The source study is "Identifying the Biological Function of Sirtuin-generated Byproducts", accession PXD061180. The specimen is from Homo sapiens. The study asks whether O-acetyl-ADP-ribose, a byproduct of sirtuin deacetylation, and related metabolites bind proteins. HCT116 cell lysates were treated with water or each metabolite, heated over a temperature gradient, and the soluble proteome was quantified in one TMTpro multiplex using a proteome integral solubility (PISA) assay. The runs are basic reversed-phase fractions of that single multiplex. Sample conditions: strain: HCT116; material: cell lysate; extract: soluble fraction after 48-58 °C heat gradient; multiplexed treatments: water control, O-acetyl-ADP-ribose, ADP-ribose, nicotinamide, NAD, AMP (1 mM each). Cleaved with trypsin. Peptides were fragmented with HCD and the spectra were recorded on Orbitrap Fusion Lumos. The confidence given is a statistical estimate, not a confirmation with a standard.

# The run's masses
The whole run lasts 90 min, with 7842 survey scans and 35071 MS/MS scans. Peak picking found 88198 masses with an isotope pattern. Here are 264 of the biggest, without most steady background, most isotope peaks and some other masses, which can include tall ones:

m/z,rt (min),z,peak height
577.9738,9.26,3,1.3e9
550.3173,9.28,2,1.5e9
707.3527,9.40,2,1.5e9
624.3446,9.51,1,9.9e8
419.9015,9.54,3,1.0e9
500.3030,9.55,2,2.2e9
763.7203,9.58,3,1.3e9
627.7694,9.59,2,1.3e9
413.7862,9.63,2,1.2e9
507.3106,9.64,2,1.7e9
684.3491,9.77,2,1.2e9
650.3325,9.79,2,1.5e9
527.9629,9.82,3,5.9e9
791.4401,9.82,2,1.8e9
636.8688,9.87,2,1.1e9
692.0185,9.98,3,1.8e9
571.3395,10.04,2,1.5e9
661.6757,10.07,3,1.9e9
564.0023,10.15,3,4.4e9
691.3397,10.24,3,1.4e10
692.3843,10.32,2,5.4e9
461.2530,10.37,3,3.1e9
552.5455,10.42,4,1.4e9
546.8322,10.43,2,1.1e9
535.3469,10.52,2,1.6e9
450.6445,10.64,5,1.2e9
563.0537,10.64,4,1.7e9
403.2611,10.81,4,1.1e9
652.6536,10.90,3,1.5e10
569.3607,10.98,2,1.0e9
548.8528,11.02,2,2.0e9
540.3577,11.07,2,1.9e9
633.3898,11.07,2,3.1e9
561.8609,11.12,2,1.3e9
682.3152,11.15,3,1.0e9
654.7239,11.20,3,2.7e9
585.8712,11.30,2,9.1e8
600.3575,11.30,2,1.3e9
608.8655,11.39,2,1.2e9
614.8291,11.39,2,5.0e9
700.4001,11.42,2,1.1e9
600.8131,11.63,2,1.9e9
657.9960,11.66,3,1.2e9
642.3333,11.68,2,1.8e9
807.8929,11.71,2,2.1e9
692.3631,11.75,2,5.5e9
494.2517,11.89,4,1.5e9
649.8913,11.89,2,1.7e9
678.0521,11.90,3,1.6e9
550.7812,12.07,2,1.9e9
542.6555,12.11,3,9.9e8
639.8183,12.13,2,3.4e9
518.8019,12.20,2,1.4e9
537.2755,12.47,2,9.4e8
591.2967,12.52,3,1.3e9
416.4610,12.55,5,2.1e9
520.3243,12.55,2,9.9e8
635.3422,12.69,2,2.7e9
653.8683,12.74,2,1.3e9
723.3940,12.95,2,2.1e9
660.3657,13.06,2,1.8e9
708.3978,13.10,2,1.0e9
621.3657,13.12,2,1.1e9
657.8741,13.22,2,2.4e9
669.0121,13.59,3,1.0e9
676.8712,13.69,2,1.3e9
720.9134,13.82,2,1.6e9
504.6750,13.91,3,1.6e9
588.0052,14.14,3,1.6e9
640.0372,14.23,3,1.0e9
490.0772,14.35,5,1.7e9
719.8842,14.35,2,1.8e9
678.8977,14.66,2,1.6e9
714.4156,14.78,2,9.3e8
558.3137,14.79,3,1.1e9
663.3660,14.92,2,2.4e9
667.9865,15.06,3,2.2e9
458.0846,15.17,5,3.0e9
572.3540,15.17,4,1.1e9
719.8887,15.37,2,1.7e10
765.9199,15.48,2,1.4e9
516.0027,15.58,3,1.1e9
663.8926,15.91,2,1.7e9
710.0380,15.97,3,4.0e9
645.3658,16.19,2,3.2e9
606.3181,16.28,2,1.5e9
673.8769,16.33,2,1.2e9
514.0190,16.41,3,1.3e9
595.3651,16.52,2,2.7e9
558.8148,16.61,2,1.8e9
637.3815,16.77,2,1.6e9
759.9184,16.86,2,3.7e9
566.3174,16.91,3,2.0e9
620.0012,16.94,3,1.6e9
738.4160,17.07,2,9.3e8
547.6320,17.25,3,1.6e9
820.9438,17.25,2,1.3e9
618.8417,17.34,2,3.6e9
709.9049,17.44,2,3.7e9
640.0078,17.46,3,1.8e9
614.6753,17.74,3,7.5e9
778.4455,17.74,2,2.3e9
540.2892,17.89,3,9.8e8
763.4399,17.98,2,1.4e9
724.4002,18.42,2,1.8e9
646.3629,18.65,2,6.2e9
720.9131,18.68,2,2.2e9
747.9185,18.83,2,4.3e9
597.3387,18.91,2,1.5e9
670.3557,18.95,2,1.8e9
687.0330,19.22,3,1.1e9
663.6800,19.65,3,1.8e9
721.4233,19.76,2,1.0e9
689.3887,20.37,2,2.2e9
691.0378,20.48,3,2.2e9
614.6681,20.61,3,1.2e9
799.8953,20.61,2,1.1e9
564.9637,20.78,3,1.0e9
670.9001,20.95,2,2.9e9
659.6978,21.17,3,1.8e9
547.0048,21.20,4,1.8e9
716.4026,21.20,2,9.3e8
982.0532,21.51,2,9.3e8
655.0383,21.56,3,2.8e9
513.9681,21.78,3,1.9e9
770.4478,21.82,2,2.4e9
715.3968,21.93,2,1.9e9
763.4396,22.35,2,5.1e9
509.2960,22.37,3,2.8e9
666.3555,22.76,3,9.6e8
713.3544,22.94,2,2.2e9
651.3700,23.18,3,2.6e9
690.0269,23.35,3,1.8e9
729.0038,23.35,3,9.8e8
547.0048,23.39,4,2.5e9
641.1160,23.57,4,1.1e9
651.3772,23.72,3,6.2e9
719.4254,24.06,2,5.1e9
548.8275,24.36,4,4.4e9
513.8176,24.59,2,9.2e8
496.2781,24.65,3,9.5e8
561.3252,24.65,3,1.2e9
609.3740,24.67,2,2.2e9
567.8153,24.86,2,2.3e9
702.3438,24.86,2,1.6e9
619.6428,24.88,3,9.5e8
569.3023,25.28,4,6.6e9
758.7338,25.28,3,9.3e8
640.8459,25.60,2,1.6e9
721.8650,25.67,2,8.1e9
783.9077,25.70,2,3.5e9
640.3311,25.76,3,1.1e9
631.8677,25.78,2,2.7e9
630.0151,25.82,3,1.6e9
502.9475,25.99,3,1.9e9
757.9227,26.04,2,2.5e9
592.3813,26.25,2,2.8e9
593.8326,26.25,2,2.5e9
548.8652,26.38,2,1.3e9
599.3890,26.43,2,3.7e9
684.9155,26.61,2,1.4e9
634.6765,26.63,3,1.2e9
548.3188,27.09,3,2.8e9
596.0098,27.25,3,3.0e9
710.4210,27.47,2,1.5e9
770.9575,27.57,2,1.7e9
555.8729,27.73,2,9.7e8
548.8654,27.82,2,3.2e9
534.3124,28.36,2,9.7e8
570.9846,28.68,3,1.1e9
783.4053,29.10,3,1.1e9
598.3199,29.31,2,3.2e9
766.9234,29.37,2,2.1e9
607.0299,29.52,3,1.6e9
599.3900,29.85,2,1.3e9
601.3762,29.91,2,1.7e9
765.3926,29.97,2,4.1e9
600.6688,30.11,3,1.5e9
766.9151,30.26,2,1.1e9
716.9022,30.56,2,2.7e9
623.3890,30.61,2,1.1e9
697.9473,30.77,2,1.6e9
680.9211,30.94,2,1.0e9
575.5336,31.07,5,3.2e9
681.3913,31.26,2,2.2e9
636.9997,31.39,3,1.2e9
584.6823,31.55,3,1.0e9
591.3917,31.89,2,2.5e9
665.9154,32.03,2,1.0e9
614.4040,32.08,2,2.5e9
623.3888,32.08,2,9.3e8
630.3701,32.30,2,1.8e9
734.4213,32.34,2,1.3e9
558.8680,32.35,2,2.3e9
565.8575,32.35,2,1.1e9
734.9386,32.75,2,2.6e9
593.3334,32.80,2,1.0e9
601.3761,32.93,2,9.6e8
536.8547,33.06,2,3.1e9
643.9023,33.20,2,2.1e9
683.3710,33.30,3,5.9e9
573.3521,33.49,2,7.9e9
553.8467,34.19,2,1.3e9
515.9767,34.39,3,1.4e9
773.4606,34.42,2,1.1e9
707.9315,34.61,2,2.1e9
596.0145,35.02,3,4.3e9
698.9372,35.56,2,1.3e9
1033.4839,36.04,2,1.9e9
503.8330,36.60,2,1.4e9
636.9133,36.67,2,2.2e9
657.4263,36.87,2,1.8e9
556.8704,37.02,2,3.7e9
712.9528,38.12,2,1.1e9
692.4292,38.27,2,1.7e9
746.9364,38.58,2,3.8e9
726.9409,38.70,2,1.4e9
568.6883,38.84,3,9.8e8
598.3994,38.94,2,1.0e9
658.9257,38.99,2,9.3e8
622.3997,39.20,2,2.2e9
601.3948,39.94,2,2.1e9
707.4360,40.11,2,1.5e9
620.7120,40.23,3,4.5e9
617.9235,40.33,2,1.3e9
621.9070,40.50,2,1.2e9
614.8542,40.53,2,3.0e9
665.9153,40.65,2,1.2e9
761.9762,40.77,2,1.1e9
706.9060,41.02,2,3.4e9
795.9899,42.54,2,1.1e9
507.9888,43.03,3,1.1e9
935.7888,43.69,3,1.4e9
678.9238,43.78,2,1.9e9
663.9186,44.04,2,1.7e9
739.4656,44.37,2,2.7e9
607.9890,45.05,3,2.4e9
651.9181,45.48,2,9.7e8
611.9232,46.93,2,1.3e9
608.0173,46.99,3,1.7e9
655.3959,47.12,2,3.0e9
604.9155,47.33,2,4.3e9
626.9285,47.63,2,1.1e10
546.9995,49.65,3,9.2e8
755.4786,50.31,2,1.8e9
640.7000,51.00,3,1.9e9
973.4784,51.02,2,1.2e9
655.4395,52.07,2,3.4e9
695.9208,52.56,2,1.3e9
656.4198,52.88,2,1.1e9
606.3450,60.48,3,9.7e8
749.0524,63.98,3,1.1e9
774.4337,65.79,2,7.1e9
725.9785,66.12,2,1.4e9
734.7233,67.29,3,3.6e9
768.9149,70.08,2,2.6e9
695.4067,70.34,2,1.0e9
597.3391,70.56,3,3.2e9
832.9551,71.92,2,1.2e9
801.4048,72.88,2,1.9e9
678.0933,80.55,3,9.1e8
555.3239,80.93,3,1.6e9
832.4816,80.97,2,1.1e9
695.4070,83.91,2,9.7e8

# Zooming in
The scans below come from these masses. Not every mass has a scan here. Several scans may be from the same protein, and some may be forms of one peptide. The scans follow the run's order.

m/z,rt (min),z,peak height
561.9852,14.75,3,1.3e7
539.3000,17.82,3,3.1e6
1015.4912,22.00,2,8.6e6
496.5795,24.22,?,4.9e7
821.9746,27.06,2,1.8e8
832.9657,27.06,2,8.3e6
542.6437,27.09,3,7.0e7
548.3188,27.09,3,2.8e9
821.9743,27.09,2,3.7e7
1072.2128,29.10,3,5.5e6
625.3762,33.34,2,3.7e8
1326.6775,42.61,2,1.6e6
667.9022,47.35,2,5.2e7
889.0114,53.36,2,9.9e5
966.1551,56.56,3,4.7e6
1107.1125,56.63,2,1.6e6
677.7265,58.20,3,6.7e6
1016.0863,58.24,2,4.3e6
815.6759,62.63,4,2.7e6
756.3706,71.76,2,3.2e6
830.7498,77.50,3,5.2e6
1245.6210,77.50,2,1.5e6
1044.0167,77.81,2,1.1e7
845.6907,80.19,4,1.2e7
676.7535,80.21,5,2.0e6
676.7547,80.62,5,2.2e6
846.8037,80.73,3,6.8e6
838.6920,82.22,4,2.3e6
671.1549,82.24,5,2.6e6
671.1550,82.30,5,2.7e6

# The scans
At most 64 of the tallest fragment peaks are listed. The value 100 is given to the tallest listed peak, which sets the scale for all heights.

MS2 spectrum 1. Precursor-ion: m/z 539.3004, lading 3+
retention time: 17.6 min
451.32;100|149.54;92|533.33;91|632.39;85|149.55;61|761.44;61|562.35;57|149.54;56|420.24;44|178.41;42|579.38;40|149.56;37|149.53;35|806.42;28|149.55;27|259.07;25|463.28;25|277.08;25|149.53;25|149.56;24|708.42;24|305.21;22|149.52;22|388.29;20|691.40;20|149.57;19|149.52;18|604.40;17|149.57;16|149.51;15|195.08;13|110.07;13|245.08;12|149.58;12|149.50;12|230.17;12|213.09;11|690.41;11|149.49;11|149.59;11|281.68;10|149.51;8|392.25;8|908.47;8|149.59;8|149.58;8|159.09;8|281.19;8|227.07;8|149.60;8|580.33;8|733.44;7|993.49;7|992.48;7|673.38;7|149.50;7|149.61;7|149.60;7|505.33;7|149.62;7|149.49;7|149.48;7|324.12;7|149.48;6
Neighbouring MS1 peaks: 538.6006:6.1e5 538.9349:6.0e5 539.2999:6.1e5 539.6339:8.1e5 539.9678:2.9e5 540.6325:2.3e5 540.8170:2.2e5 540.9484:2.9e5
Putative IDs:
1. (tmtpro)-DLVEM(ox)EQK(tmtpro) (99%)
Protein: Golgin subfamily B member 1 (GOLGB1, Q14789)
Fragment matches:
- 451.32: y(1)
- 533.33: b(2)
- 632.39: b(3)
- 761.44: b(4)
- 562.35: y(2)-NH3
- 420.24: b(1)
- 579.38: y(2)
- 708.42: y(3)
- 305.21: tag ion
- 691.40: y(3)-NH3
- 604.40: a(3)
- 690.41: y(3)-H2O
- 281.68: y(2)-NH3++
- 392.25: a(1)
- 908.47: b(5)
- 733.44: a(4)
- 505.33: a(2)

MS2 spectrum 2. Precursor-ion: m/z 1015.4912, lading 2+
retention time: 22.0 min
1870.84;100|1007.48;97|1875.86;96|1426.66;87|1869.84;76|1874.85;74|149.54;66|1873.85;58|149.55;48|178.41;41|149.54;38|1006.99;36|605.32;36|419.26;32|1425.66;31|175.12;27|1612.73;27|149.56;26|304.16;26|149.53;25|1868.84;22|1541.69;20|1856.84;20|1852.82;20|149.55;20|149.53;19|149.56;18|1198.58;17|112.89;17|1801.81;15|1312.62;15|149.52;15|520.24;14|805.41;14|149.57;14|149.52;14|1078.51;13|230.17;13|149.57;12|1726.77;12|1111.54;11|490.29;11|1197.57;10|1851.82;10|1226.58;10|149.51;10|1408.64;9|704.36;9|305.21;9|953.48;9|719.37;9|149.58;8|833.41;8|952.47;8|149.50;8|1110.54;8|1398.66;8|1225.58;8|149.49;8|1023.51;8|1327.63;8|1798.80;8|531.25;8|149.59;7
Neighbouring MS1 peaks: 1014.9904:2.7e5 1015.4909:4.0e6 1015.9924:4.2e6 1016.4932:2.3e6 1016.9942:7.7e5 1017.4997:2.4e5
Putative IDs:
1. (tmtpro)-NADNNSSAFTALSEER (99%)
Protein: Golgin subfamily B member 1 (GOLGB1, Q14789)
Fragment matches:
- 1007.48: b(7)
- 1006.99: precursor-NH3++
- 605.32: b(3)
- 419.26: b(1)
- 1425.66: y(13)
- 175.12: y(1)
- 304.16: y(2)
- 520.24: y(4)
- 805.41: y(7)
- 1078.51: b(8)
- 1111.54: y(10) 13C
- 490.29: b(2)
- 1197.57: y(11)
- 1226.58: b(9) 13C
- 1408.64: y(13)-NH3
- 704.36: y(6)
- 305.21: tag ion
- 953.48: y(8) 13C
- 719.37: b(4)
- 833.41: b(5)
- 952.47: y(8)
- 1110.54: y(10)
- 1225.58: b(9)
- 1023.51: y(9)

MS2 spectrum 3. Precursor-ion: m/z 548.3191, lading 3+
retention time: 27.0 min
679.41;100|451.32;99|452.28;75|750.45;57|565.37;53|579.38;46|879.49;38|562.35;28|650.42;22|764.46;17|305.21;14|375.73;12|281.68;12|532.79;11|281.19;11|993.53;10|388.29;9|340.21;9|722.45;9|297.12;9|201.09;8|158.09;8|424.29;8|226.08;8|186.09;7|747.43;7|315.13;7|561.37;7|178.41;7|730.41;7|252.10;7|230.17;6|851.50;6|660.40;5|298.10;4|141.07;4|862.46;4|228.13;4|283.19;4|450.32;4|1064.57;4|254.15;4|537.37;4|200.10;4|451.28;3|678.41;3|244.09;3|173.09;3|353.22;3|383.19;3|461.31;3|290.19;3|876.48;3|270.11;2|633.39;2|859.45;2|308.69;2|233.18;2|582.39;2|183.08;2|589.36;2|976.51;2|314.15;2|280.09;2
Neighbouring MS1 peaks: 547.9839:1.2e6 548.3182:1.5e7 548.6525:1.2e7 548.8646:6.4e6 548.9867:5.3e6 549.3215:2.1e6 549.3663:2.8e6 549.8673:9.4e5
Putative IDs:
1. (tmtpro)-FLNAENAQK(tmtpro) (99%)
Protein: Ran-specific GTPase-activating protein (RANBP1, P43487)
Fragment matches:
- 679.41: b(3)
- 451.32: y(1)
- 452.28: b(1)
- 750.45: b(4)
- 565.37: b(2)
- 579.38: y(2)
- 879.49: b(5)
- 562.35: y(2)-NH3
- 650.42: y(3)
- 764.46: y(4)
- 305.21: tag ion
- 281.68: y(2)-NH3++
- 993.53: b(6)
- 722.45: a(4)
- 297.12: internal NAE-H2O
- 201.09: internal AE
- 158.09: internal NA-CO
- 424.29: a(1)
- 226.08: internal EN-H2O
- 186.09: internal NA
- 747.43: y(4)-NH3
- 315.13: internal NAE
- 561.37: y(2)-H2O
- 851.50: a(5)
- 862.46: b(5)-NH3
- 228.13: internal LN
- 1064.57: b(7)
- 537.37: a(2)
- 200.10: internal AQ
- 244.09: internal EN
- 173.09: internal AE-CO
- 290.19: y(2)++
- 876.48: y(5)-NH3
- 633.39: y(3)-NH3
- 183.08: internal AE-H2O
- 976.51: b(6)-NH3
- 314.15: internal NAQ

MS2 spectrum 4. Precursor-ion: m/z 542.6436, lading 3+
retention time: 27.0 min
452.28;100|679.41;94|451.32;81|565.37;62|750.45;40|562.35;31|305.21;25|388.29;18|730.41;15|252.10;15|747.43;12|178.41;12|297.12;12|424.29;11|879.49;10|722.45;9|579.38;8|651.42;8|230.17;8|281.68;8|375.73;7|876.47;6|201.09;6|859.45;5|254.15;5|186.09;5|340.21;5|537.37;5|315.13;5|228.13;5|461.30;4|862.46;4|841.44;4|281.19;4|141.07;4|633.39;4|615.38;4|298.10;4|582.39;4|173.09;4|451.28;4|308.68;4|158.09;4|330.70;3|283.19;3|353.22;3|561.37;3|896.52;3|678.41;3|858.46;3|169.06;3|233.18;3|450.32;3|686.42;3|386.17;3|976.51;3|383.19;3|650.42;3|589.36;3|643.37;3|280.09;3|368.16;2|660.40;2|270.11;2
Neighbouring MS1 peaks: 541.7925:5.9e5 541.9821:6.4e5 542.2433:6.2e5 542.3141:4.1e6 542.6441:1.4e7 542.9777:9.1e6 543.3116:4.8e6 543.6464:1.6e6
Against scan 3, the neutral mass is about 17.03 Da lighter. Recurring here: that scan's b(1), b(2), b(3), b(4), b(5), y(1), y(2) and y(3). Shifted by that mass: scan 3's b(6) to 976.51, y(4) to 747.43.
Putative IDs:
1. (tmtpro)-FLNAEN(-nh3)AQK(tmtpro) (75%)
Protein: Ran-specific GTPase-activating protein (RANBP1, P43487), if the peptide is right
Fragment matches:
- 452.28: b(1)
- 679.41: b(3)
- 451.32: y(1)
- 565.37: b(2)
- 750.45: b(4)
- 562.35: y(2)-NH3
- 305.21: tag ion
- 730.41: y(4)-NH3
- 747.43: y(4)
- 297.12: internal N(-nh3)AQ
- 424.29: a(1)
- 879.49: b(5)
- 722.45: a(4)
- 579.38: y(2)
- 651.42: a(3)
- 281.68: y(2)-NH3++
- 876.47: y(5)
- 201.09: internal AE
- 859.45: y(5)-NH3
- 186.09: internal NA
- 537.37: a(2)
- 315.13: internal NAE
- 228.13: internal LN
- 862.46: b(5)-NH3
- 141.07: internal N(-nh3)A-CO
- 633.39: y(3)-NH3
- 298.10: internal AEN(-nh3)
- 173.09: internal AE-CO
- 158.09: internal NA-CO
- 561.37: y(2)-H2O
- 858.46: y(5)-H2O
- 169.06: internal N(-nh3)A
- 976.51: b(6)
- 650.42: y(3)
- 280.09: internal AEN(-nh3)-H2O

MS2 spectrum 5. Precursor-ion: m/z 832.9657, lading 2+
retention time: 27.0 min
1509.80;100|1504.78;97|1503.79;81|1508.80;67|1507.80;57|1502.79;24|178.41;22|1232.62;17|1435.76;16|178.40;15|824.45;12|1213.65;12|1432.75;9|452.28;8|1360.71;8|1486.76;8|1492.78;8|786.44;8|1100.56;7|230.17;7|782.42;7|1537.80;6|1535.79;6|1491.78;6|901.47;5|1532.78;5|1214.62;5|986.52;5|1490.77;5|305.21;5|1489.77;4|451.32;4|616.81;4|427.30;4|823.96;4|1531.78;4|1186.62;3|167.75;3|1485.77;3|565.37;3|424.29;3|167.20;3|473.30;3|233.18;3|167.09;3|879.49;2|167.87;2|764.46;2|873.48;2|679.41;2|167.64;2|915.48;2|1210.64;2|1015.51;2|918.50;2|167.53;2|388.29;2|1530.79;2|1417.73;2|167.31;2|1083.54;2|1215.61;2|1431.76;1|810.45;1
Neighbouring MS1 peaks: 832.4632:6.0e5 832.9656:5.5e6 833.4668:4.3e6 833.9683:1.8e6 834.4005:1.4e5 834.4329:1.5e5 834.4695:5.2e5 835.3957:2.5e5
Putative IDs:
1. (tmtpro)-FLNAENAQK(tmtpro) with a sodium ion in place of a proton (+21.982 Da); the site is not settled (40%)
Protein: Ran-specific GTPase-activating protein (RANBP1, P43487), if the peptide is right
Fragment matches:
- 824.45: precursor-NH3++
- 1213.65: y(8)
- 452.28: b(1)
- 1100.56: y(7)
- 901.47: b(5)
- 1214.62: b(8)
- 986.52: y(6)
- 305.21: tag ion
- 451.32: y(1)
- 823.96: precursor-H2O++
- 1186.62: a(8)
- 565.37: b(2)
- 424.29: a(1)
- 764.46: y(4)
- 873.48: a(5)
- 679.41: b(3)
- 915.48: y(5)
- 1015.51: b(6)
- 1083.54: y(7)-NH3

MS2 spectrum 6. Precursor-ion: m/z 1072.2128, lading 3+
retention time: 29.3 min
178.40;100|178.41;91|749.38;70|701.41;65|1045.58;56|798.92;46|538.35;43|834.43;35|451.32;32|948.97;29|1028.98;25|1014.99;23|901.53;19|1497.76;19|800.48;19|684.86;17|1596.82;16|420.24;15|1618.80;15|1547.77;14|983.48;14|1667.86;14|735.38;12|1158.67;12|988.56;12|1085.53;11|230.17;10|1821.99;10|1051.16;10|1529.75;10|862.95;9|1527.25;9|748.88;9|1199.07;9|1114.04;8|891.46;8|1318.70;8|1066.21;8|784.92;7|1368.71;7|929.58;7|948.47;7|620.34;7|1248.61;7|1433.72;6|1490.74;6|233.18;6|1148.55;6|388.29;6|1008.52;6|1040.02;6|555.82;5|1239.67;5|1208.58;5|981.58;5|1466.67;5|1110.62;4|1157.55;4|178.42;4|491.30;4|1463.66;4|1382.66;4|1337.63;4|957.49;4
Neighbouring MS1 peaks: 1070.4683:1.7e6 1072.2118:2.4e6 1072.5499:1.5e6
Putative IDs:
1. (tmtpro)-DK(tmtpro)EEEEEVAGGDC(cam)IGSTVYSK(tmtpro) (99%)
Protein: Protein SAAL1 (SAAL1, Q96ER3)
Fragment matches:
- 749.38: b(7)++
- 701.41: y(3)
- 1045.58: y(7)
- 798.92: b(8)++
- 538.35: y(2)
- 834.43: b(9)++
- 451.32: y(1)
- 948.97: b(12)++
- 1028.98: b(13)++
- 901.53: y(5)
- 1497.76: b(7)
- 800.48: y(4)
- 684.86: b(6)++
- 1596.82: b(8)
- 420.24: b(1)
- 1618.80: y(13)
- 1547.77: y(12)
- 1667.86: b(9)
- 1158.67: y(8)
- 988.56: y(6)
- 1085.53: b(14)++
- 1529.75: y(12)-H2O
- 862.95: b(10)++
- 1199.07: b(17)-H2O++
- 1114.04: b(15)++
- 891.46: b(11)++
- 1318.70: y(9)
- 1066.21: precursor-H2O+++
- 1368.71: b(6)
- 620.34: b(5)++
- 1248.61: b(18)-H2O++
- 1433.72: y(10)
- 1490.74: y(11)
- 1148.55: b(16)-H2O++
- 555.82: b(4)++
- 1239.67: b(5)
- 981.58: b(3)
- 1110.62: b(4)
- 1157.55: b(16)++
- 491.30: b(3)++
- 1382.66: b(20)++

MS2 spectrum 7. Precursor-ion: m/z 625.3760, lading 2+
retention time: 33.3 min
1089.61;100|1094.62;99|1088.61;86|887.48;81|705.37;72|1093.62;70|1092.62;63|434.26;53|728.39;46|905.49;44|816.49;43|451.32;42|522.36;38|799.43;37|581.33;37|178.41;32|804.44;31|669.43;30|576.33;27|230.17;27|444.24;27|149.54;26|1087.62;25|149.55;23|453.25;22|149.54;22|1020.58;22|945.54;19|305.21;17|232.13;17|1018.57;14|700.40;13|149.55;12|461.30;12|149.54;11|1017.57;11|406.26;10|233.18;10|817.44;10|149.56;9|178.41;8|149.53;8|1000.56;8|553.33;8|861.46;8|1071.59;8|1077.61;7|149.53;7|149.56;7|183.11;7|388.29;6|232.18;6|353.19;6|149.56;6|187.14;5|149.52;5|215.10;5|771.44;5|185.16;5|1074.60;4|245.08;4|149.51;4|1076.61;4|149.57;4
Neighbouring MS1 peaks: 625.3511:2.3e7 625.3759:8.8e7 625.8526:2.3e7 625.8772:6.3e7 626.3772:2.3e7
Putative IDs: no peptide assigned

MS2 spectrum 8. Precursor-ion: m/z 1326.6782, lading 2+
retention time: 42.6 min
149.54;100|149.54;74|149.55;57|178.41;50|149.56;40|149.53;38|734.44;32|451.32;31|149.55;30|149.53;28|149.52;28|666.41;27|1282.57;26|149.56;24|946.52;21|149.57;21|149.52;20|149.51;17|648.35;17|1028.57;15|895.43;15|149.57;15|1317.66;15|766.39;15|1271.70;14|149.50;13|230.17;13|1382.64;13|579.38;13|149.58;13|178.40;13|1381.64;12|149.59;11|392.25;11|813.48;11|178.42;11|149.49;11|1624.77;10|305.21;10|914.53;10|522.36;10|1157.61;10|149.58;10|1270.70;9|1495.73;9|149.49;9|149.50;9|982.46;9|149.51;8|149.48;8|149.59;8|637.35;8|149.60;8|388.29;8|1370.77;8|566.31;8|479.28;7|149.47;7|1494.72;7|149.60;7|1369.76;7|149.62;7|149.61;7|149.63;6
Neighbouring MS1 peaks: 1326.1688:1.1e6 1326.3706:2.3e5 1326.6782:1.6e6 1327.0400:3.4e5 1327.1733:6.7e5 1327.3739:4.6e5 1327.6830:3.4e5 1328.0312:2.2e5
Putative IDs:
1. (tmtpro)-SSSAEESGQDVLENTFSQK(tmtpro) selected as M+1 (90%)
Protein: Golgin subfamily B member 1 (GOLGB1, Q14789)
Fragment matches:
- 451.32: y(1)
- 666.41: y(3)
- 1282.57: b(10)
- 1028.57: y(6)
- 895.43: b(6)
- 1317.66: precursor-NH3++
- 766.39: b(5)
- 1271.70: y(8) 13C
- 1382.64: b(11) 13C
- 579.38: y(2)
- 1381.64: b(11)
- 392.25: b(1)
- 813.48: y(4)
- 305.21: tag ion
- 914.53: y(5)
- 1157.61: y(7)
- 1270.70: y(8)
- 1495.73: b(12) 13C
- 982.46: b(7)
- 637.35: b(4)
- 1370.77: y(9) 13C
- 566.31: b(3)
- 479.28: b(2)
- 1494.72: b(12)
- 1369.76: y(9)

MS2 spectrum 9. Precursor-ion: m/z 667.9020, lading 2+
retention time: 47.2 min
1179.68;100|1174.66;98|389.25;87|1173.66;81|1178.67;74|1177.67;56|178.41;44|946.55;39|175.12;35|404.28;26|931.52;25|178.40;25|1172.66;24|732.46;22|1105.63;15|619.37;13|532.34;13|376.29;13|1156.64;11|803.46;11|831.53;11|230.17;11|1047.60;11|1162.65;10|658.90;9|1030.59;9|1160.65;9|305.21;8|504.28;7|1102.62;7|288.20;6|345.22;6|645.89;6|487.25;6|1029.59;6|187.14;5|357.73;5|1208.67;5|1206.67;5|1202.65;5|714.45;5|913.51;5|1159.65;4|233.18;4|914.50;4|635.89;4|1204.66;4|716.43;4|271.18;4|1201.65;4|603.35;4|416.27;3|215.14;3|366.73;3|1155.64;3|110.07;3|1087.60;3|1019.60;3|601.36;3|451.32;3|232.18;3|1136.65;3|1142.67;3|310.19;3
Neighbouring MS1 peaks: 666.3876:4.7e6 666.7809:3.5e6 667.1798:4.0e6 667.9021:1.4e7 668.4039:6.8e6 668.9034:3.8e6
Putative IDs:
1. (tmtpro)-VQSLVDTIR (99%)
Protein: Sulfiredoxin-1 (SRXN1, Q9BYN0)
Fragment matches:
- 389.25: y(3)
- 946.55: b(6)
- 175.12: y(1)
- 404.28: b(1)
- 931.52: y(8)
- 732.46: b(4)
- 619.37: b(3)
- 532.34: b(2)
- 376.29: a(1)
- 803.46: y(7)
- 831.53: b(5)
- 1047.60: b(7)
- 658.90: precursor-H2O++
- 305.21: tag ion
- 504.28: y(4)
- 288.20: y(2)
- 487.25: y(4)-NH3
- 1029.59: b(7)-H2O
- 714.45: b(4)-H2O
- 913.51: y(8)-H2O
- 914.50: y(8)-NH3
- 716.43: y(6)
- 271.18: y(2)-NH3
- 603.35: y(5)
- 1019.60: a(7)
- 601.36: b(3)-H2O
- 1142.67: b(8)-H2O

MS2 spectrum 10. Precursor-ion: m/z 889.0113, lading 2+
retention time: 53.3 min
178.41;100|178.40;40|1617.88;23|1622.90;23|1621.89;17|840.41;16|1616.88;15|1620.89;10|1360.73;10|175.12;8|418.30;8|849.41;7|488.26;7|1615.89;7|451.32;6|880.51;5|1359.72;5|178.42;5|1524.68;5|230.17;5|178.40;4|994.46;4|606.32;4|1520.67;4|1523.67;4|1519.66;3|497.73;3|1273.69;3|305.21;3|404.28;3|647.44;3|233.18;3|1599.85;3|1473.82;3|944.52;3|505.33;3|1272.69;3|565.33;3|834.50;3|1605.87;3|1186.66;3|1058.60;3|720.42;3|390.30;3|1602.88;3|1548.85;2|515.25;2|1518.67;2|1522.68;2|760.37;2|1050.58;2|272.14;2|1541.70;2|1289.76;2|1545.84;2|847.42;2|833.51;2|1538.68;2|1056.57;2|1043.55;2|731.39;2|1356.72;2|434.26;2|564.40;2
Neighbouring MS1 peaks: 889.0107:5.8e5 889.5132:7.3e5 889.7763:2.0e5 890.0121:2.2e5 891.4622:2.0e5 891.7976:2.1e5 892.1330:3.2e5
Putative IDs:
1. (tmtpro)-LSSQITLLEAQNR (90%)
Protein: Golgin subfamily B member 1 (GOLGB1, Q14789)
Fragment matches:
- 175.12: y(1)
- 418.30: b(1)
- 488.26: y(4)
- 1359.72: y(12)
- 1273.69: y(11) 13C
- 305.21: tag ion
- 944.52: y(8)
- 505.33: b(2)
- 1272.69: y(11)
- 720.42: b(4)
- 390.30: a(1)
- 272.14: y(2)-NH3
- 1289.76: b(9)
- 833.51: b(5)

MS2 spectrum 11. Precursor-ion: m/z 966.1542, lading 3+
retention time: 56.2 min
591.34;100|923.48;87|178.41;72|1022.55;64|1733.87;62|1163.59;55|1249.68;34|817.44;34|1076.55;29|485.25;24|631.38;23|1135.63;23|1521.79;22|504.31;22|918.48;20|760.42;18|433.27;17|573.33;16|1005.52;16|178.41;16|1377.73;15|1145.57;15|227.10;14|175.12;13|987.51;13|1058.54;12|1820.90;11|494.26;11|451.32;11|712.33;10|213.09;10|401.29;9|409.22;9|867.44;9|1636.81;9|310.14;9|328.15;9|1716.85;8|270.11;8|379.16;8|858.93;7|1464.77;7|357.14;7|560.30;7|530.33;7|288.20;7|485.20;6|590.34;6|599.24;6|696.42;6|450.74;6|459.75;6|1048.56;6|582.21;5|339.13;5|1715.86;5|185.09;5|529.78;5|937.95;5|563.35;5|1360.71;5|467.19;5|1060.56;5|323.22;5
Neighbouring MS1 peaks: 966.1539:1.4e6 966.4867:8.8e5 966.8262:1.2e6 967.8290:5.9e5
Putative IDs:
1. (tmtpro)-QASPETSASPDGSQNLVYETELLR (99%)
Protein: Golgin subfamily B member 1 (GOLGB1, Q14789)
Fragment matches:
- 591.34: b(3)
- 923.48: y(7)
- 1022.55: y(8)
- 1733.87: y(15)
- 1163.59: b(9)
- 1249.68: y(10)
- 817.44: b(5)
- 1076.55: b(8)
- 631.38: y(5)
- 1135.63: y(9)
- 1521.79: y(13)
- 504.31: b(2)
- 918.48: b(6)
- 760.42: y(6)
- 433.27: b(1)
- 573.33: b(3)-H2O
- 1005.52: b(7)
- 1377.73: y(11)
- 1145.57: b(9)-H2O
- 227.10: internal PE
- 175.12: y(1)
- 987.51: b(7)-H2O
- 1058.54: b(8)-H2O
- 1820.90: y(16)
- 213.09: internal PD
- 401.29: y(3)
- 867.44: y(15)++
- 1636.81: y(14)
- 310.14: internal PET-H2O
- 328.15: internal PET
- 1716.85: y(15)-NH3
- 270.11: internal PDG
- 858.93: y(15)-NH3++
- 1464.77: y(12)
- 357.14: internal SPDG
- 530.33: y(4)
- 288.20: y(2)
- 485.20: internal PDGSQ
- 599.24: internal PDGSQN
- 1048.56: a(8)
- 1715.86: y(15)-H2O
- 185.09: internal SP
- 937.95: y(17)-NH3++
- 563.35: a(3)
- 1360.71: y(11)-NH3

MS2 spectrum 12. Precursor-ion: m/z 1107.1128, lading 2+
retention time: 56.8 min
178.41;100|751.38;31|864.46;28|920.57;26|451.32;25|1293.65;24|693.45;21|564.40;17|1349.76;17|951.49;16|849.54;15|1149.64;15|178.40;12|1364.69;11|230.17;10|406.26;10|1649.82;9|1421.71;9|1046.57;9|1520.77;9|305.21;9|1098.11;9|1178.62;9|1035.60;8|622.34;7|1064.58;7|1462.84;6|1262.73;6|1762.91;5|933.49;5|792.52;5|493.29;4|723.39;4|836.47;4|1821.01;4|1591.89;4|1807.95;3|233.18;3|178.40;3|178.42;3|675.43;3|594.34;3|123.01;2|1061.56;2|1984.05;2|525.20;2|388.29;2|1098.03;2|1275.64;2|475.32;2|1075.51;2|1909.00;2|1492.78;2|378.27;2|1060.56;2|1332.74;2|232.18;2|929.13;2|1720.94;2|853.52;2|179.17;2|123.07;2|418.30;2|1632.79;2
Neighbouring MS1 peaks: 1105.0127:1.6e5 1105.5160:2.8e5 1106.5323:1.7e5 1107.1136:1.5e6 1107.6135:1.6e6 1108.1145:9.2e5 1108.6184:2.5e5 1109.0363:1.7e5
Putative IDs:
1. (tmtpro)-TSEEISLNDAGVELK(tmtpro) (99%)
Protein: Golgin subfamily B member 1 (GOLGB1, Q14789)
Fragment matches:
- 751.38: b(4)
- 864.46: b(5)
- 920.57: y(6)
- 451.32: y(1)
- 1293.65: b(9)
- 693.45: y(3)
- 564.40: y(2)
- 1349.76: y(10)
- 951.49: b(6)
- 849.54: y(5)
- 1149.64: y(8)
- 1364.69: b(10)
- 406.26: b(1)
- 1649.82: b(13)
- 1421.71: b(11)
- 1046.57: b(7)-H2O
- 1520.77: b(12)
- 305.21: tag ion
- 1098.11: precursor-H2O++
- 1178.62: b(8)
- 1035.60: y(7)
- 622.34: b(3)
- 1064.58: b(7)
- 1462.84: y(11)
- 1262.73: y(9)
- 1762.91: b(14)
- 933.49: b(6)-H2O
- 792.52: y(4)
- 493.29: b(2)
- 723.39: a(4)
- 836.47: a(5)
- 1591.89: y(12)
- 1807.95: y(14)
- 675.43: y(3)-H2O
- 594.34: a(3)
- 1275.64: b(9)-H2O
- 1492.78: a(12)
- 378.27: a(1)
- 1332.74: y(10)-NH3
- 1720.94: y(13)
- 1632.79: b(13)-NH3

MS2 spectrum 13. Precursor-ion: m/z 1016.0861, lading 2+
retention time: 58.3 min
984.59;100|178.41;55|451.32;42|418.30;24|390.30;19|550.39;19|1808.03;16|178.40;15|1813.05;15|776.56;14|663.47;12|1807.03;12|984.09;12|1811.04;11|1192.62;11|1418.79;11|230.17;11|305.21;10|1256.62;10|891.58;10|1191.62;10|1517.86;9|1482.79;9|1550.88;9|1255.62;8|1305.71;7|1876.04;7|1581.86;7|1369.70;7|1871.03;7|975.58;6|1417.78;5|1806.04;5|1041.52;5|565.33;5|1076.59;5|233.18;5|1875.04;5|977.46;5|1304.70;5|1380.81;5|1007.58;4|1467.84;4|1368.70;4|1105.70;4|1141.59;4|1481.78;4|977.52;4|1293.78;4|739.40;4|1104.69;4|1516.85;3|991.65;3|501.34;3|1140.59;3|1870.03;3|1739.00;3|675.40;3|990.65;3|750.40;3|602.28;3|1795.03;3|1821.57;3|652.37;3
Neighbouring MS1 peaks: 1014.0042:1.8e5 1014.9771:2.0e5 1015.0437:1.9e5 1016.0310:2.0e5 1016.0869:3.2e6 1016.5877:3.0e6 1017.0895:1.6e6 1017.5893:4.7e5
Putative IDs:
1. (tmtpro)-IM(ox)SSSTNVDLLVK(tmtpro) (99%)
Protein: Protein SAAL1 (SAAL1, Q96ER3)
Fragment matches:
- 451.32: y(1)
- 418.30: b(1)
- 390.30: a(1)
- 550.39: y(2)
- 776.56: y(4)
- 663.47: y(3)
- 984.09: precursor-CH4SO++
- 1192.62: b(9)-CH4SO 13C
- 305.21: tag ion
- 1256.62: b(9) 13C
- 891.58: y(5)
- 1191.62: b(9)-CH4SO
- 1255.62: b(9)
- 1305.71: b(10)-CH4SO 13C
- 1369.70: b(10) 13C
- 1417.78: b(11)-CH4SO
- 1041.52: b(7)
- 565.33: b(2)
- 1076.59: b(8)-CH4SO
- 1304.70: b(10)-CH4SO
- 1007.58: precursor-NH3++
- 1368.70: b(10)
- 1105.70: y(7) 13C
- 1141.59: b(8) 13C
- 1481.78: b(11)
- 977.52: b(7)-CH4SO
- 739.40: b(4)
- 1104.69: y(7)
- 1516.85: b(12)-CH4SO
- 991.65: y(6) 13C
- 501.34: b(2)-CH4SO
- 1140.59: b(8)
- 675.40: b(4)-CH4SO
- 990.65: y(6)
- 652.37: b(3)

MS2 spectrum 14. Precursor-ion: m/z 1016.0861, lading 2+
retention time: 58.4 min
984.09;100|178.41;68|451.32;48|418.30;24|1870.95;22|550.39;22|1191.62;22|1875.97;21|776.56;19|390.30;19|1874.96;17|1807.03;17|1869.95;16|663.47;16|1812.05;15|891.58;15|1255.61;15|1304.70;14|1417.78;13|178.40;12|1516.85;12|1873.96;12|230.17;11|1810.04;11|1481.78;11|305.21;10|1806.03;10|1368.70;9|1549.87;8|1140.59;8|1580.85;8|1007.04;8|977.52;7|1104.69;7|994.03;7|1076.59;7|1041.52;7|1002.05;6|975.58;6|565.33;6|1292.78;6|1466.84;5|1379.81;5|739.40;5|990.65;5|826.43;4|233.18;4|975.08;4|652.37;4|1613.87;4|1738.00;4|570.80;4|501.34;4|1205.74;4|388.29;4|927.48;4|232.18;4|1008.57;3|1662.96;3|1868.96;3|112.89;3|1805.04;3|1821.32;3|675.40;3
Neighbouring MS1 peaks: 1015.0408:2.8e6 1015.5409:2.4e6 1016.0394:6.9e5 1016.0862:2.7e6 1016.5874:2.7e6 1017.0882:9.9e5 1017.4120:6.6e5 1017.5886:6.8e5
The same precursor as scan 13 and at about the same time. The peaks in common include that scan's b(11), y(1), y(2), y(3), y(4), y(5), y(6) and y(7).
Putative IDs:
1. (tmtpro)-IM(ox)SSSTNVDLLVK(tmtpro) (99%)
Protein: Protein SAAL1 (SAAL1, Q96ER3)
Fragment matches:
- 984.09: precursor-CH4SO++
- 451.32: y(1)
- 418.30: b(1)
- 550.39: y(2)
- 1191.62: b(9)-CH4SO
- 776.56: y(4)
- 390.30: a(1)
- 663.47: y(3)
- 891.58: y(5)
- 1255.61: b(9)
- 1304.70: b(10)-CH4SO
- 1417.78: b(11)-CH4SO
- 1516.85: b(12)-CH4SO
- 1481.78: b(11)
- 305.21: tag ion
- 1368.70: b(10)
- 1549.87: y(12)-CH4SO
- 1140.59: b(8)
- 1580.85: b(12)
- 977.52: b(7)-CH4SO
- 1104.69: y(7)
- 1076.59: b(8)-CH4SO
- 1041.52: b(7)
- 565.33: b(2)
- 1292.78: y(9)
- 1466.84: y(11)
- 1379.81: y(10)
- 739.40: b(4)
- 990.65: y(6)
- 826.43: b(5)
- 652.37: b(3)
- 1613.87: y(12)
- 501.34: b(2)-CH4SO
- 1205.74: y(8)
- 927.48: b(6)
- 675.40: b(4)-CH4SO

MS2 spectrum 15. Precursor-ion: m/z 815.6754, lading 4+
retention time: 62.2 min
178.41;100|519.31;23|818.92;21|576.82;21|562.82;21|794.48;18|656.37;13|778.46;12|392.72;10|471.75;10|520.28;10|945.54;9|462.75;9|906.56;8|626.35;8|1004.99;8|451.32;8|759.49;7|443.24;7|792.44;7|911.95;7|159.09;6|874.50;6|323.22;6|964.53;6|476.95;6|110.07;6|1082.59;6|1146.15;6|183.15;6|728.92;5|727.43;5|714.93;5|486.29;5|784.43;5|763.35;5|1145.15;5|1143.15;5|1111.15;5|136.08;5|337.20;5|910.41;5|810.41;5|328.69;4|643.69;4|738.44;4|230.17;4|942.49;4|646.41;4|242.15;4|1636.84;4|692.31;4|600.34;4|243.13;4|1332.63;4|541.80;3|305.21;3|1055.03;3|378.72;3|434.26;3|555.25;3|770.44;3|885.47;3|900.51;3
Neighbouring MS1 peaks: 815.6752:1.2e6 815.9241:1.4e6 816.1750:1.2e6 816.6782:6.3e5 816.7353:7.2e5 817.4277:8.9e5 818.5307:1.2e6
Putative IDs: no peptide assigned

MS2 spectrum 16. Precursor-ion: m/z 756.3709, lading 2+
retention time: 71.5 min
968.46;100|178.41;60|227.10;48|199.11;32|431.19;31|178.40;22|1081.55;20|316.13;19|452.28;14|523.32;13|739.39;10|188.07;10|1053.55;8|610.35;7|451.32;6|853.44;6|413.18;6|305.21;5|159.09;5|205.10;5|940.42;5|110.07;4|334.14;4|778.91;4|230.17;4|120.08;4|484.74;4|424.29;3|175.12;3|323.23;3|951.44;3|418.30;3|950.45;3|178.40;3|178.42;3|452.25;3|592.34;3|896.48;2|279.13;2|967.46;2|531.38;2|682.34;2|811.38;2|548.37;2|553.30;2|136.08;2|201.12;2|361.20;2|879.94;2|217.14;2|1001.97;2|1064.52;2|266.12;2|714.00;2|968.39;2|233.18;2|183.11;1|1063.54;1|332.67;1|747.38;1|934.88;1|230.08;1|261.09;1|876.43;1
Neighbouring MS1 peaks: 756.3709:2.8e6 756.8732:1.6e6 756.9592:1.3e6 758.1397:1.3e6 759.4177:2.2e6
Putative IDs:
1. (tmtpro)-FASENDLPEW (99%)
Protein: Ran-specific GTPase-activating protein (RANBP1, P43487)
Fragment matches:
- 968.46: b(6)
- 227.10: internal PE
- 199.11: internal PE-CO
- 431.19: y(3)
- 1081.55: b(7)
- 316.13: y(2)-H2O
- 452.28: b(1)
- 523.32: b(2)
- 739.39: b(4)
- 1053.55: a(7)
- 610.35: b(3)
- 853.44: b(5)
- 413.18: y(3)-H2O
- 305.21: tag ion
- 159.09: imm. W
- 205.10: y(1)
- 334.14: y(2)
- 120.08: imm. F
- 424.29: a(1)
- 951.44: b(6)-NH3
- 950.45: b(6)-H2O
- 592.34: b(3)-H2O
- 1064.52: b(7)-NH3
- 1063.54: b(7)-H2O
- 230.08: internal ND

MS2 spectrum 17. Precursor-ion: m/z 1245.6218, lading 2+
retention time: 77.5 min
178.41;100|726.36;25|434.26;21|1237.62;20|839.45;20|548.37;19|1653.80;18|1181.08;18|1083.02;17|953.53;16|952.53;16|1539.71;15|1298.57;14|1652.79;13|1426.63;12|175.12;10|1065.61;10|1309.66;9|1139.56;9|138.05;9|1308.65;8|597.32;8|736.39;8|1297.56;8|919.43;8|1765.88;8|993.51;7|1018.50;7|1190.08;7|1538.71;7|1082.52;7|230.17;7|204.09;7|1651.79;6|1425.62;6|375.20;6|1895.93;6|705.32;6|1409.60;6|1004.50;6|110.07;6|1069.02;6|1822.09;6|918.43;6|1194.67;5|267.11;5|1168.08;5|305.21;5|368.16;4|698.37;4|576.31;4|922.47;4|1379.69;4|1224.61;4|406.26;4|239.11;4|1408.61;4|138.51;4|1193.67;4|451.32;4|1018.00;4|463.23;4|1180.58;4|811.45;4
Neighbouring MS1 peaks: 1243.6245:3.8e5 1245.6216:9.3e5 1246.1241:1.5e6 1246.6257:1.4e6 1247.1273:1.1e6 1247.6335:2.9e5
Putative IDs:
1. (tmtpro)-EYEILLQSYENVSNEAER (99%)
Protein: Golgin subfamily B member 1 (GOLGB1, Q14789)
Fragment matches:
- 726.36: b(3)
- 434.26: b(1)
- 839.45: b(4)
- 1653.80: y(14) 13C2
- 953.53: b(5) 13C
- 952.53: b(5)
- 1652.79: y(14) 13C
- 175.12: y(1)
- 1065.61: b(6)
- 597.32: b(2)
- 1297.56: y(11)
- 1538.71: y(13)
- 1651.79: y(14)
- 1425.62: y(12)
- 375.20: y(3)
- 705.32: y(6)
- 1409.60: y(12)-NH3 13C
- 918.43: y(8)
- 1194.67: b(7) 13C
- 305.21: tag ion
- 698.37: a(3)
- 406.26: a(1)
- 1408.61: y(12)-NH3
- 1193.67: b(7)
- 811.45: a(4)

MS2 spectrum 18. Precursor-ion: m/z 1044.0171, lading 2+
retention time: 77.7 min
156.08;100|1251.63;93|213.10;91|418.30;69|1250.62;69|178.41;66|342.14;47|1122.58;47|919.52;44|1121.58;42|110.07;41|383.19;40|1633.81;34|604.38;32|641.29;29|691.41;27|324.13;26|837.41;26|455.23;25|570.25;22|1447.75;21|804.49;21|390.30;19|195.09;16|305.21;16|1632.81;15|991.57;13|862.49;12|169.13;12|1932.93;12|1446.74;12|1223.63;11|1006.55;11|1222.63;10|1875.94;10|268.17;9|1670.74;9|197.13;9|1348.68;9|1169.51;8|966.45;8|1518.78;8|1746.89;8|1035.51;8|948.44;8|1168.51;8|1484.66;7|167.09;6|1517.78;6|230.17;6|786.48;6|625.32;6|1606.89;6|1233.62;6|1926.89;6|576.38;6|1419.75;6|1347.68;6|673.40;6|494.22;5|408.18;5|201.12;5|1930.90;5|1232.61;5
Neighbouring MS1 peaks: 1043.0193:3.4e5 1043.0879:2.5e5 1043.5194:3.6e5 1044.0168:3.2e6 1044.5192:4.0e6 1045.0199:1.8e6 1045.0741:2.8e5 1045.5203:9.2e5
Putative IDs:
1. (tmtpro)-LWSLDSDEPVADIEGH (99%)
Protein: U4/U6 small nuclear ribonucleoprotein Prp4 (PRPF4, O43172)
Fragment matches:
- 156.08: y(1)
- 1251.63: b(8) 13C
- 213.10: y(2)
- 418.30: b(1)
- 1250.62: b(8)
- 342.14: y(3)
- 1122.58: b(7) 13C
- 919.52: b(5)
- 1121.58: b(7)
- 110.07: imm. H
- 383.19: internal PVAD
- 604.38: b(2)
- 641.29: y(6)
- 691.41: b(3)
- 324.13: y(3)-H2O
- 837.41: y(8)
- 455.23: y(4)
- 570.25: y(5)
- 804.49: b(4)
- 390.30: a(1)
- 195.09: y(2)-H2O
- 305.21: tag ion
- 1632.81: b(12)
- 169.13: internal PV-CO
- 1446.74: b(10)
- 1223.63: a(8) 13C
- 1006.55: b(6)
- 1222.63: a(8)
- 268.17: internal PVA
- 197.13: internal PV
- 1348.68: b(9) 13C
- 1169.51: y(11) 13C
- 966.45: y(9)
- 1518.78: b(11) 13C
- 1035.51: precursor-NH3++
- 948.44: y(9)-H2O
- 1168.51: y(11)
- 1517.78: b(11)
- 786.48: b(4)-H2O
- 625.32: internal PVADIE
- 1233.62: b(8)-H2O 13C
- 576.38: a(2)
- 1347.68: b(9)
- 673.40: b(3)-H2O
- 201.12: internal SL
- 1232.61: b(8)-H2O

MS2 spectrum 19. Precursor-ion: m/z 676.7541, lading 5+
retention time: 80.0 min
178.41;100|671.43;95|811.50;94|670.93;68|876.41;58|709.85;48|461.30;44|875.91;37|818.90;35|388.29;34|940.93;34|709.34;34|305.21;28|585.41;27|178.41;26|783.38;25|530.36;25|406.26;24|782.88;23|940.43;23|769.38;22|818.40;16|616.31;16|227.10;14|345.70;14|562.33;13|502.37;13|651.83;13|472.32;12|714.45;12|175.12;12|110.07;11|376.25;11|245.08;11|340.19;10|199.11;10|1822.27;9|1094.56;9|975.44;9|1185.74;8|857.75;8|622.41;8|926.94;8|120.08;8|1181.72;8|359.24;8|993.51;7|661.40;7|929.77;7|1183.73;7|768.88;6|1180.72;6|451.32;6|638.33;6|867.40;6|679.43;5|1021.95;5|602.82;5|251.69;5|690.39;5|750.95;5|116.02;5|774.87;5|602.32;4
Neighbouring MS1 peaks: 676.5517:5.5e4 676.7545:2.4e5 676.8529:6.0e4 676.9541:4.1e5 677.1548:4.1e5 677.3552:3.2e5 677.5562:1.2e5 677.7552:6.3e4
Putative IDs:
1. (tmtpro)-AWVW(diox)NTHADFADEC(cam)PK(tmtpro)PELLAIR (90%)
Protein: Ran-specific GTPase-activating protein (RANBP1, P43487)
Fragment matches:
- 671.43: y(9)++ 13C
- 811.50: y(7)
- 670.93: y(9)++
- 876.41: b(12)++ 13C
- 709.85: b(9)++ 13C
- 875.91: b(12)++
- 940.93: b(13)++ 13C
- 709.34: b(9)++
- 305.21: tag ion
- 585.41: y(5)
- 783.38: b(10)++ 13C
- 406.26: y(7)++
- 782.88: b(10)++
- 940.43: b(13)++
- 818.40: b(11)++
- 616.31: b(7)++
- 562.33: b(2)
- 651.83: b(8)++
- 472.32: y(4)
- 714.45: y(6)
- 175.12: y(1)
- 110.07: imm. H
- 376.25: b(1)
- 340.19: internal PEL
- 1094.56: b(6)
- 622.41: y(8)++
- 120.08: imm. F
- 359.24: y(3)
- 993.51: b(5)
- 661.40: b(3)
- 867.40: b(12)-NH3++
- 690.39: internal C(cam)PK(tmtpro)
- 750.95: y(10)++

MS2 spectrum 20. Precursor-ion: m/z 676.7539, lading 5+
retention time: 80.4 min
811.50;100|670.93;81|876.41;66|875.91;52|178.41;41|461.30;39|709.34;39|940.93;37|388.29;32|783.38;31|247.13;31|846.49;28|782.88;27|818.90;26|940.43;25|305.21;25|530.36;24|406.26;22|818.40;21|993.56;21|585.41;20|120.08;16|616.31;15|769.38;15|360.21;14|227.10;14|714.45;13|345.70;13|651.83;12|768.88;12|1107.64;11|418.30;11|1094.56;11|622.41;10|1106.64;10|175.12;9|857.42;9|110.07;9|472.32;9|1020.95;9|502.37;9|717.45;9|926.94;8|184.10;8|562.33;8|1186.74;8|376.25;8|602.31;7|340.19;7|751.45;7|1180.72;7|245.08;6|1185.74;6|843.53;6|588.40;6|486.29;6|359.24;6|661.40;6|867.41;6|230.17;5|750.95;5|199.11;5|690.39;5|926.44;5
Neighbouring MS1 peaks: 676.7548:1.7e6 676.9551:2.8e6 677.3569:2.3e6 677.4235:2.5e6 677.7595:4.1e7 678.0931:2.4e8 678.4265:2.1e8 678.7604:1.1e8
The same precursor as scan 19 and at about the same time. The peaks in common include scan 19's y(4), y(5), y(6), y(7), y(7)++, y(8)++, y(9)++ and y(10)++.
Putative IDs:
1. (tmtpro)-AWVW(diox)NTHADFADEC(cam)PK(tmtpro)PELLAIR (85%)
Protein: Ran-specific GTPase-activating protein (RANBP1, P43487)
Fragment matches:
- 811.50: y(7)
- 670.93: y(9)++
- 876.41: b(12)++ 13C
- 875.91: b(12)++
- 709.34: b(9)++
- 940.93: b(13)++ 13C
- 783.38: b(10)++ 13C
- 782.88: b(10)++
- 818.90: b(11)++ 13C
- 940.43: b(13)++
- 305.21: tag ion
- 530.36: internal PK(tmtpro)
- 406.26: y(7)++
- 818.40: b(11)++
- 585.41: y(5)
- 120.08: imm. F
- 616.31: b(7)++
- 227.10: internal PE
- 714.45: y(6)
- 651.83: b(8)++
- 1094.56: b(6)
- 622.41: y(8)++
- 175.12: y(1)
- 110.07: imm. H
- 472.32: y(4)
- 502.37: internal PK(tmtpro)-CO
- 562.33: b(2)
- 376.25: b(1)
- 340.19: internal PEL
- 751.45: y(10)++ 13C
- 245.08: internal DE
- 359.24: y(3)
- 661.40: b(3)
- 750.95: y(10)++
- 199.11: internal PE-CO
- 690.39: internal C(cam)PK(tmtpro)

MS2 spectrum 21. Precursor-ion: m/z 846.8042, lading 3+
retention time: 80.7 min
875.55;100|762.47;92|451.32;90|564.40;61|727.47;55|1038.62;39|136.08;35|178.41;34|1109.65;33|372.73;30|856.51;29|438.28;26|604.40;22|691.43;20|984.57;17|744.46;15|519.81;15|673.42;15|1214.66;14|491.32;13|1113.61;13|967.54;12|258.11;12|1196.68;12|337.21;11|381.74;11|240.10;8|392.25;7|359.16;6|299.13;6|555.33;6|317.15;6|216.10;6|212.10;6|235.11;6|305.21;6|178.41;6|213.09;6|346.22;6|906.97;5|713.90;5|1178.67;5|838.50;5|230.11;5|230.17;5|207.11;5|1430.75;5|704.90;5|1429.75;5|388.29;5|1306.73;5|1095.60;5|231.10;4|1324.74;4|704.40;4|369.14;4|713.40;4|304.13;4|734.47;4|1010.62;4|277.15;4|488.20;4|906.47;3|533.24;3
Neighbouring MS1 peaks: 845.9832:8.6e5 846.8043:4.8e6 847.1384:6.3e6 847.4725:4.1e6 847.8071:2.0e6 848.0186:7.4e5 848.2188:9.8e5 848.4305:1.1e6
Putative IDs:
1. (tmtpro)-SVLSAIYASQTEQEYLK(tmtpro) (99%)
Protein: Protein SAAL1 (SAAL1, Q96ER3)
Fragment matches:
- 875.55: b(6)
- 762.47: b(5)
- 451.32: y(1)
- 564.40: y(2)
- 727.47: y(3)
- 1038.62: b(7)
- 136.08: imm. Y
- 1109.65: b(8)
- 856.51: y(4)
- 604.40: b(3)
- 691.43: b(4)
- 984.57: y(5)
- 744.46: b(5)-H2O
- 673.42: b(4)-H2O
- 1214.66: y(7)
- 491.32: b(2)
- 1113.61: y(6)
- 967.54: y(5)-NH3
- 258.11: internal EQ
- 1196.68: b(9)
- 240.10: internal EQ-H2O
- 392.25: b(1)
- 359.16: internal QTE
- 299.13: internal SQT-H2O
- 317.15: internal SQT
- 216.10: internal SQ
- 212.10: internal QT-H2O
- 235.11: internal YA
- 305.21: tag ion
- 213.09: internal TE-H2O
- 1178.67: b(9)-H2O
- 838.50: y(4)-H2O
- 230.11: internal QT
- 207.11: internal YA-CO
- 1430.75: y(9) 13C
- 1429.75: y(9)
- 1306.73: b(10)-H2O
- 1095.60: y(6)-H2O
- 231.10: internal TE
- 1324.74: b(10)
- 734.47: a(5)
- 1010.62: a(7)
- 277.15: internal IY
- 488.20: internal TEQE

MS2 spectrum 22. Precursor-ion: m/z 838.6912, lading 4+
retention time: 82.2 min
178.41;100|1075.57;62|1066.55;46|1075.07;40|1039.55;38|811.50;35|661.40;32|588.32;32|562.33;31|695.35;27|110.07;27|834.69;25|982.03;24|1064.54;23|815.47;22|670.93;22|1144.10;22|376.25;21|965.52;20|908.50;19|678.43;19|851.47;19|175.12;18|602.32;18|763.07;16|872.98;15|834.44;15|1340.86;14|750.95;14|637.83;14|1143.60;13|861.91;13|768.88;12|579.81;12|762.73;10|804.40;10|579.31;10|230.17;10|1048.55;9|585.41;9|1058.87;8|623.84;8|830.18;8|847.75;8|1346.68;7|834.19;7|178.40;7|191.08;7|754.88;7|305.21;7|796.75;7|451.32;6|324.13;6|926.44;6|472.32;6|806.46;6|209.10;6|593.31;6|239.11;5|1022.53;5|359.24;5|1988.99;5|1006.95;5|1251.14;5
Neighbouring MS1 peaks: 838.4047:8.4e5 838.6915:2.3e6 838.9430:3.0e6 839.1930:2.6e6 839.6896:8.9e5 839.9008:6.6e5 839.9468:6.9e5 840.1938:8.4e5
Compared with scan 20, the neutral mass is about 28.00 Da lighter. The peaks in common include that scan's b(3), y(1), y(3), y(4), y(5), y(7), y(9)++ and y(10)++. Shifted by that mass, divided by the ion's charge: scan 20's b(6) to 1066.55, b(7)++ to 602.32, b(8)++ to 637.83, b(9)++ to 695.35, b(10)++ to 768.88.
Putative IDs:
1. (tmtpro)-AWVW(kyn)NTHADFADEC(cam)PK(tmtpro)PELLAIR (90%)
Protein: Ran-specific GTPase-activating protein (RANBP1, P43487)
Fragment matches:
- 1075.57: y(16)++ 13C
- 1066.55: b(6)
- 1075.07: y(16)++
- 1039.55: y(15)++
- 811.50: y(7)
- 661.40: b(3)
- 562.33: b(2)
- 695.35: b(9)++
- 110.07: imm. H
- 834.69: precursor-H2O++++ 13C2
- 982.03: y(14)++
- 815.47: y(11)++
- 670.93: y(9)++
- 1144.10: y(17)++ 13C
- 376.25: b(1)
- 965.52: b(5)
- 908.50: y(13)++
- 851.47: b(4)
- 175.12: y(1)
- 602.32: b(7)++
- 763.07: y(17)+++ 13C
- 872.98: y(12)++
- 834.44: precursor-H2O++++ 13C
- 1340.86: y(9)
- 750.95: y(10)++
- 637.83: b(8)++
- 1143.60: y(17)++
- 861.91: b(12)++
- 768.88: b(10)++
- 762.73: y(17)+++
- 804.40: b(11)++
- 1048.55: b(6)-H2O
- 585.41: y(5)
- 847.75: b(16)+++
- 834.19: precursor-H2O++++
- 305.21: tag ion
- 324.13: internal HAD
- 926.44: b(13)++
- 472.32: y(4)
- 806.46: y(11)-H2O++
- 209.10: internal HA
- 593.31: b(7)-H2O++
- 239.11: internal TH
- 359.24: y(3)
- 1251.14: y(19)++

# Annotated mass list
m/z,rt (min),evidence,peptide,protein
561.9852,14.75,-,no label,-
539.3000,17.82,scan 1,(tmtpro)-DLVEM(ox)EQK(tmtpro),GOLGB1
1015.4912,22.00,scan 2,(tmtpro)-NADNNSSAFTALSEER,GOLGB1
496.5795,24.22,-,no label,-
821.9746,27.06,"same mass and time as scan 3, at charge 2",(tmtpro)-FLNAENAQK(tmtpro),RANBP1
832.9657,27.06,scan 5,(tmtpro)-FLNAENAQK(tmtpro) + a sodium ion in place of a proton (+21.982 Da) (site open) (only a guess),"RANBP1, if the peptide is right"
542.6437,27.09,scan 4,(tmtpro)-FLNAEN(-nh3)AQK(tmtpro) (uncertain),"RANBP1, if the peptide is right"
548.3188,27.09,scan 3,(tmtpro)-FLNAENAQK(tmtpro),RANBP1
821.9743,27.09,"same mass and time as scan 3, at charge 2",(tmtpro)-FLNAENAQK(tmtpro),RANBP1
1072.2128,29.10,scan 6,(tmtpro)-DK(tmtpro)EEEEEVAGGDC(cam)IGSTVYSK(tmtpro),SAAL1
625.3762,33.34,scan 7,no label,-
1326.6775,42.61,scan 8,(tmtpro)-SSSAEESGQDVLENTFSQK(tmtpro) selected as M+1,GOLGB1
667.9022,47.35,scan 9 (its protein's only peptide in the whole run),(tmtpro)-VQSLVDTIR,SRXN1 (rests on one peptide)
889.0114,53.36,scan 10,(tmtpro)-LSSQITLLEAQNR,GOLGB1
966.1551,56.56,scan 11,(tmtpro)-QASPETSASPDGSQNLVYETELLR,GOLGB1
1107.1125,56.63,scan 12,(tmtpro)-TSEEISLNDAGVELK(tmtpro),GOLGB1
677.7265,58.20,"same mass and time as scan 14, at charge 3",(tmtpro)-IM(ox)SSSTNVDLLVK(tmtpro),SAAL1
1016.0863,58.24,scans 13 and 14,(tmtpro)-IM(ox)SSSTNVDLLVK(tmtpro),SAAL1
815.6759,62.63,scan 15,no label,-
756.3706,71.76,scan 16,(tmtpro)-FASENDLPEW,RANBP1
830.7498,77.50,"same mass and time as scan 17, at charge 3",(tmtpro)-EYEILLQSYENVSNEAER,GOLGB1
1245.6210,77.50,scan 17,(tmtpro)-EYEILLQSYENVSNEAER,GOLGB1
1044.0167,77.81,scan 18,(tmtpro)-LWSLDSDEPVADIEGH,PRPF4
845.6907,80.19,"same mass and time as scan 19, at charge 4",(tmtpro)-AWVW(diox)NTHADFADEC(cam)PK(tmtpro)PELLAIR,RANBP1
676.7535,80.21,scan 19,(tmtpro)-AWVW(diox)NTHADFADEC(cam)PK(tmtpro)PELLAIR,RANBP1
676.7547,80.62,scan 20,(tmtpro)-AWVW(diox)NTHADFADEC(cam)PK(tmtpro)PELLAIR,RANBP1
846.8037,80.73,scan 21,(tmtpro)-SVLSAIYASQTEQEYLK(tmtpro),SAAL1
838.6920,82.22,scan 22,(tmtpro)-AWVW(kyn)NTHADFADEC(cam)PK(tmtpro)PELLAIR,RANBP1
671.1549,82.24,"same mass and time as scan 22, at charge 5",(tmtpro)-AWVW(kyn)NTHADFADEC(cam)PK(tmtpro)PELLAIR,RANBP1
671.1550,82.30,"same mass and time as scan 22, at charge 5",(tmtpro)-AWVW(kyn)NTHADFADEC(cam)PK(tmtpro)PELLAIR,RANBP1

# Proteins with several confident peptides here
- Scans 1, 2, 8, 10, 11, 12 and 17: 7 peptides of Golgin subfamily B member 1 (GOLGB1, Q14789). These scans cover residues 504-516, 537-555, 648-662, 731-746, 1614-1631, 2711-2718 and 3008-3031 of its 3259 residues.
- Scans 3, 16, 19, 20 and 22: 3 peptides of Ran-specific GTPase-activating protein (RANBP1, P43487). These scans cover residues 58-67 and 119-150 of its 201 residues. Scans 4 and 5 may belong here too.
- Scans 6, 13, 14 and 21: 3 peptides of Protein SAAL1 (SAAL1, Q96ER3). These scans cover residues 13-33, 190-202 and 328-344 of its 474 residues.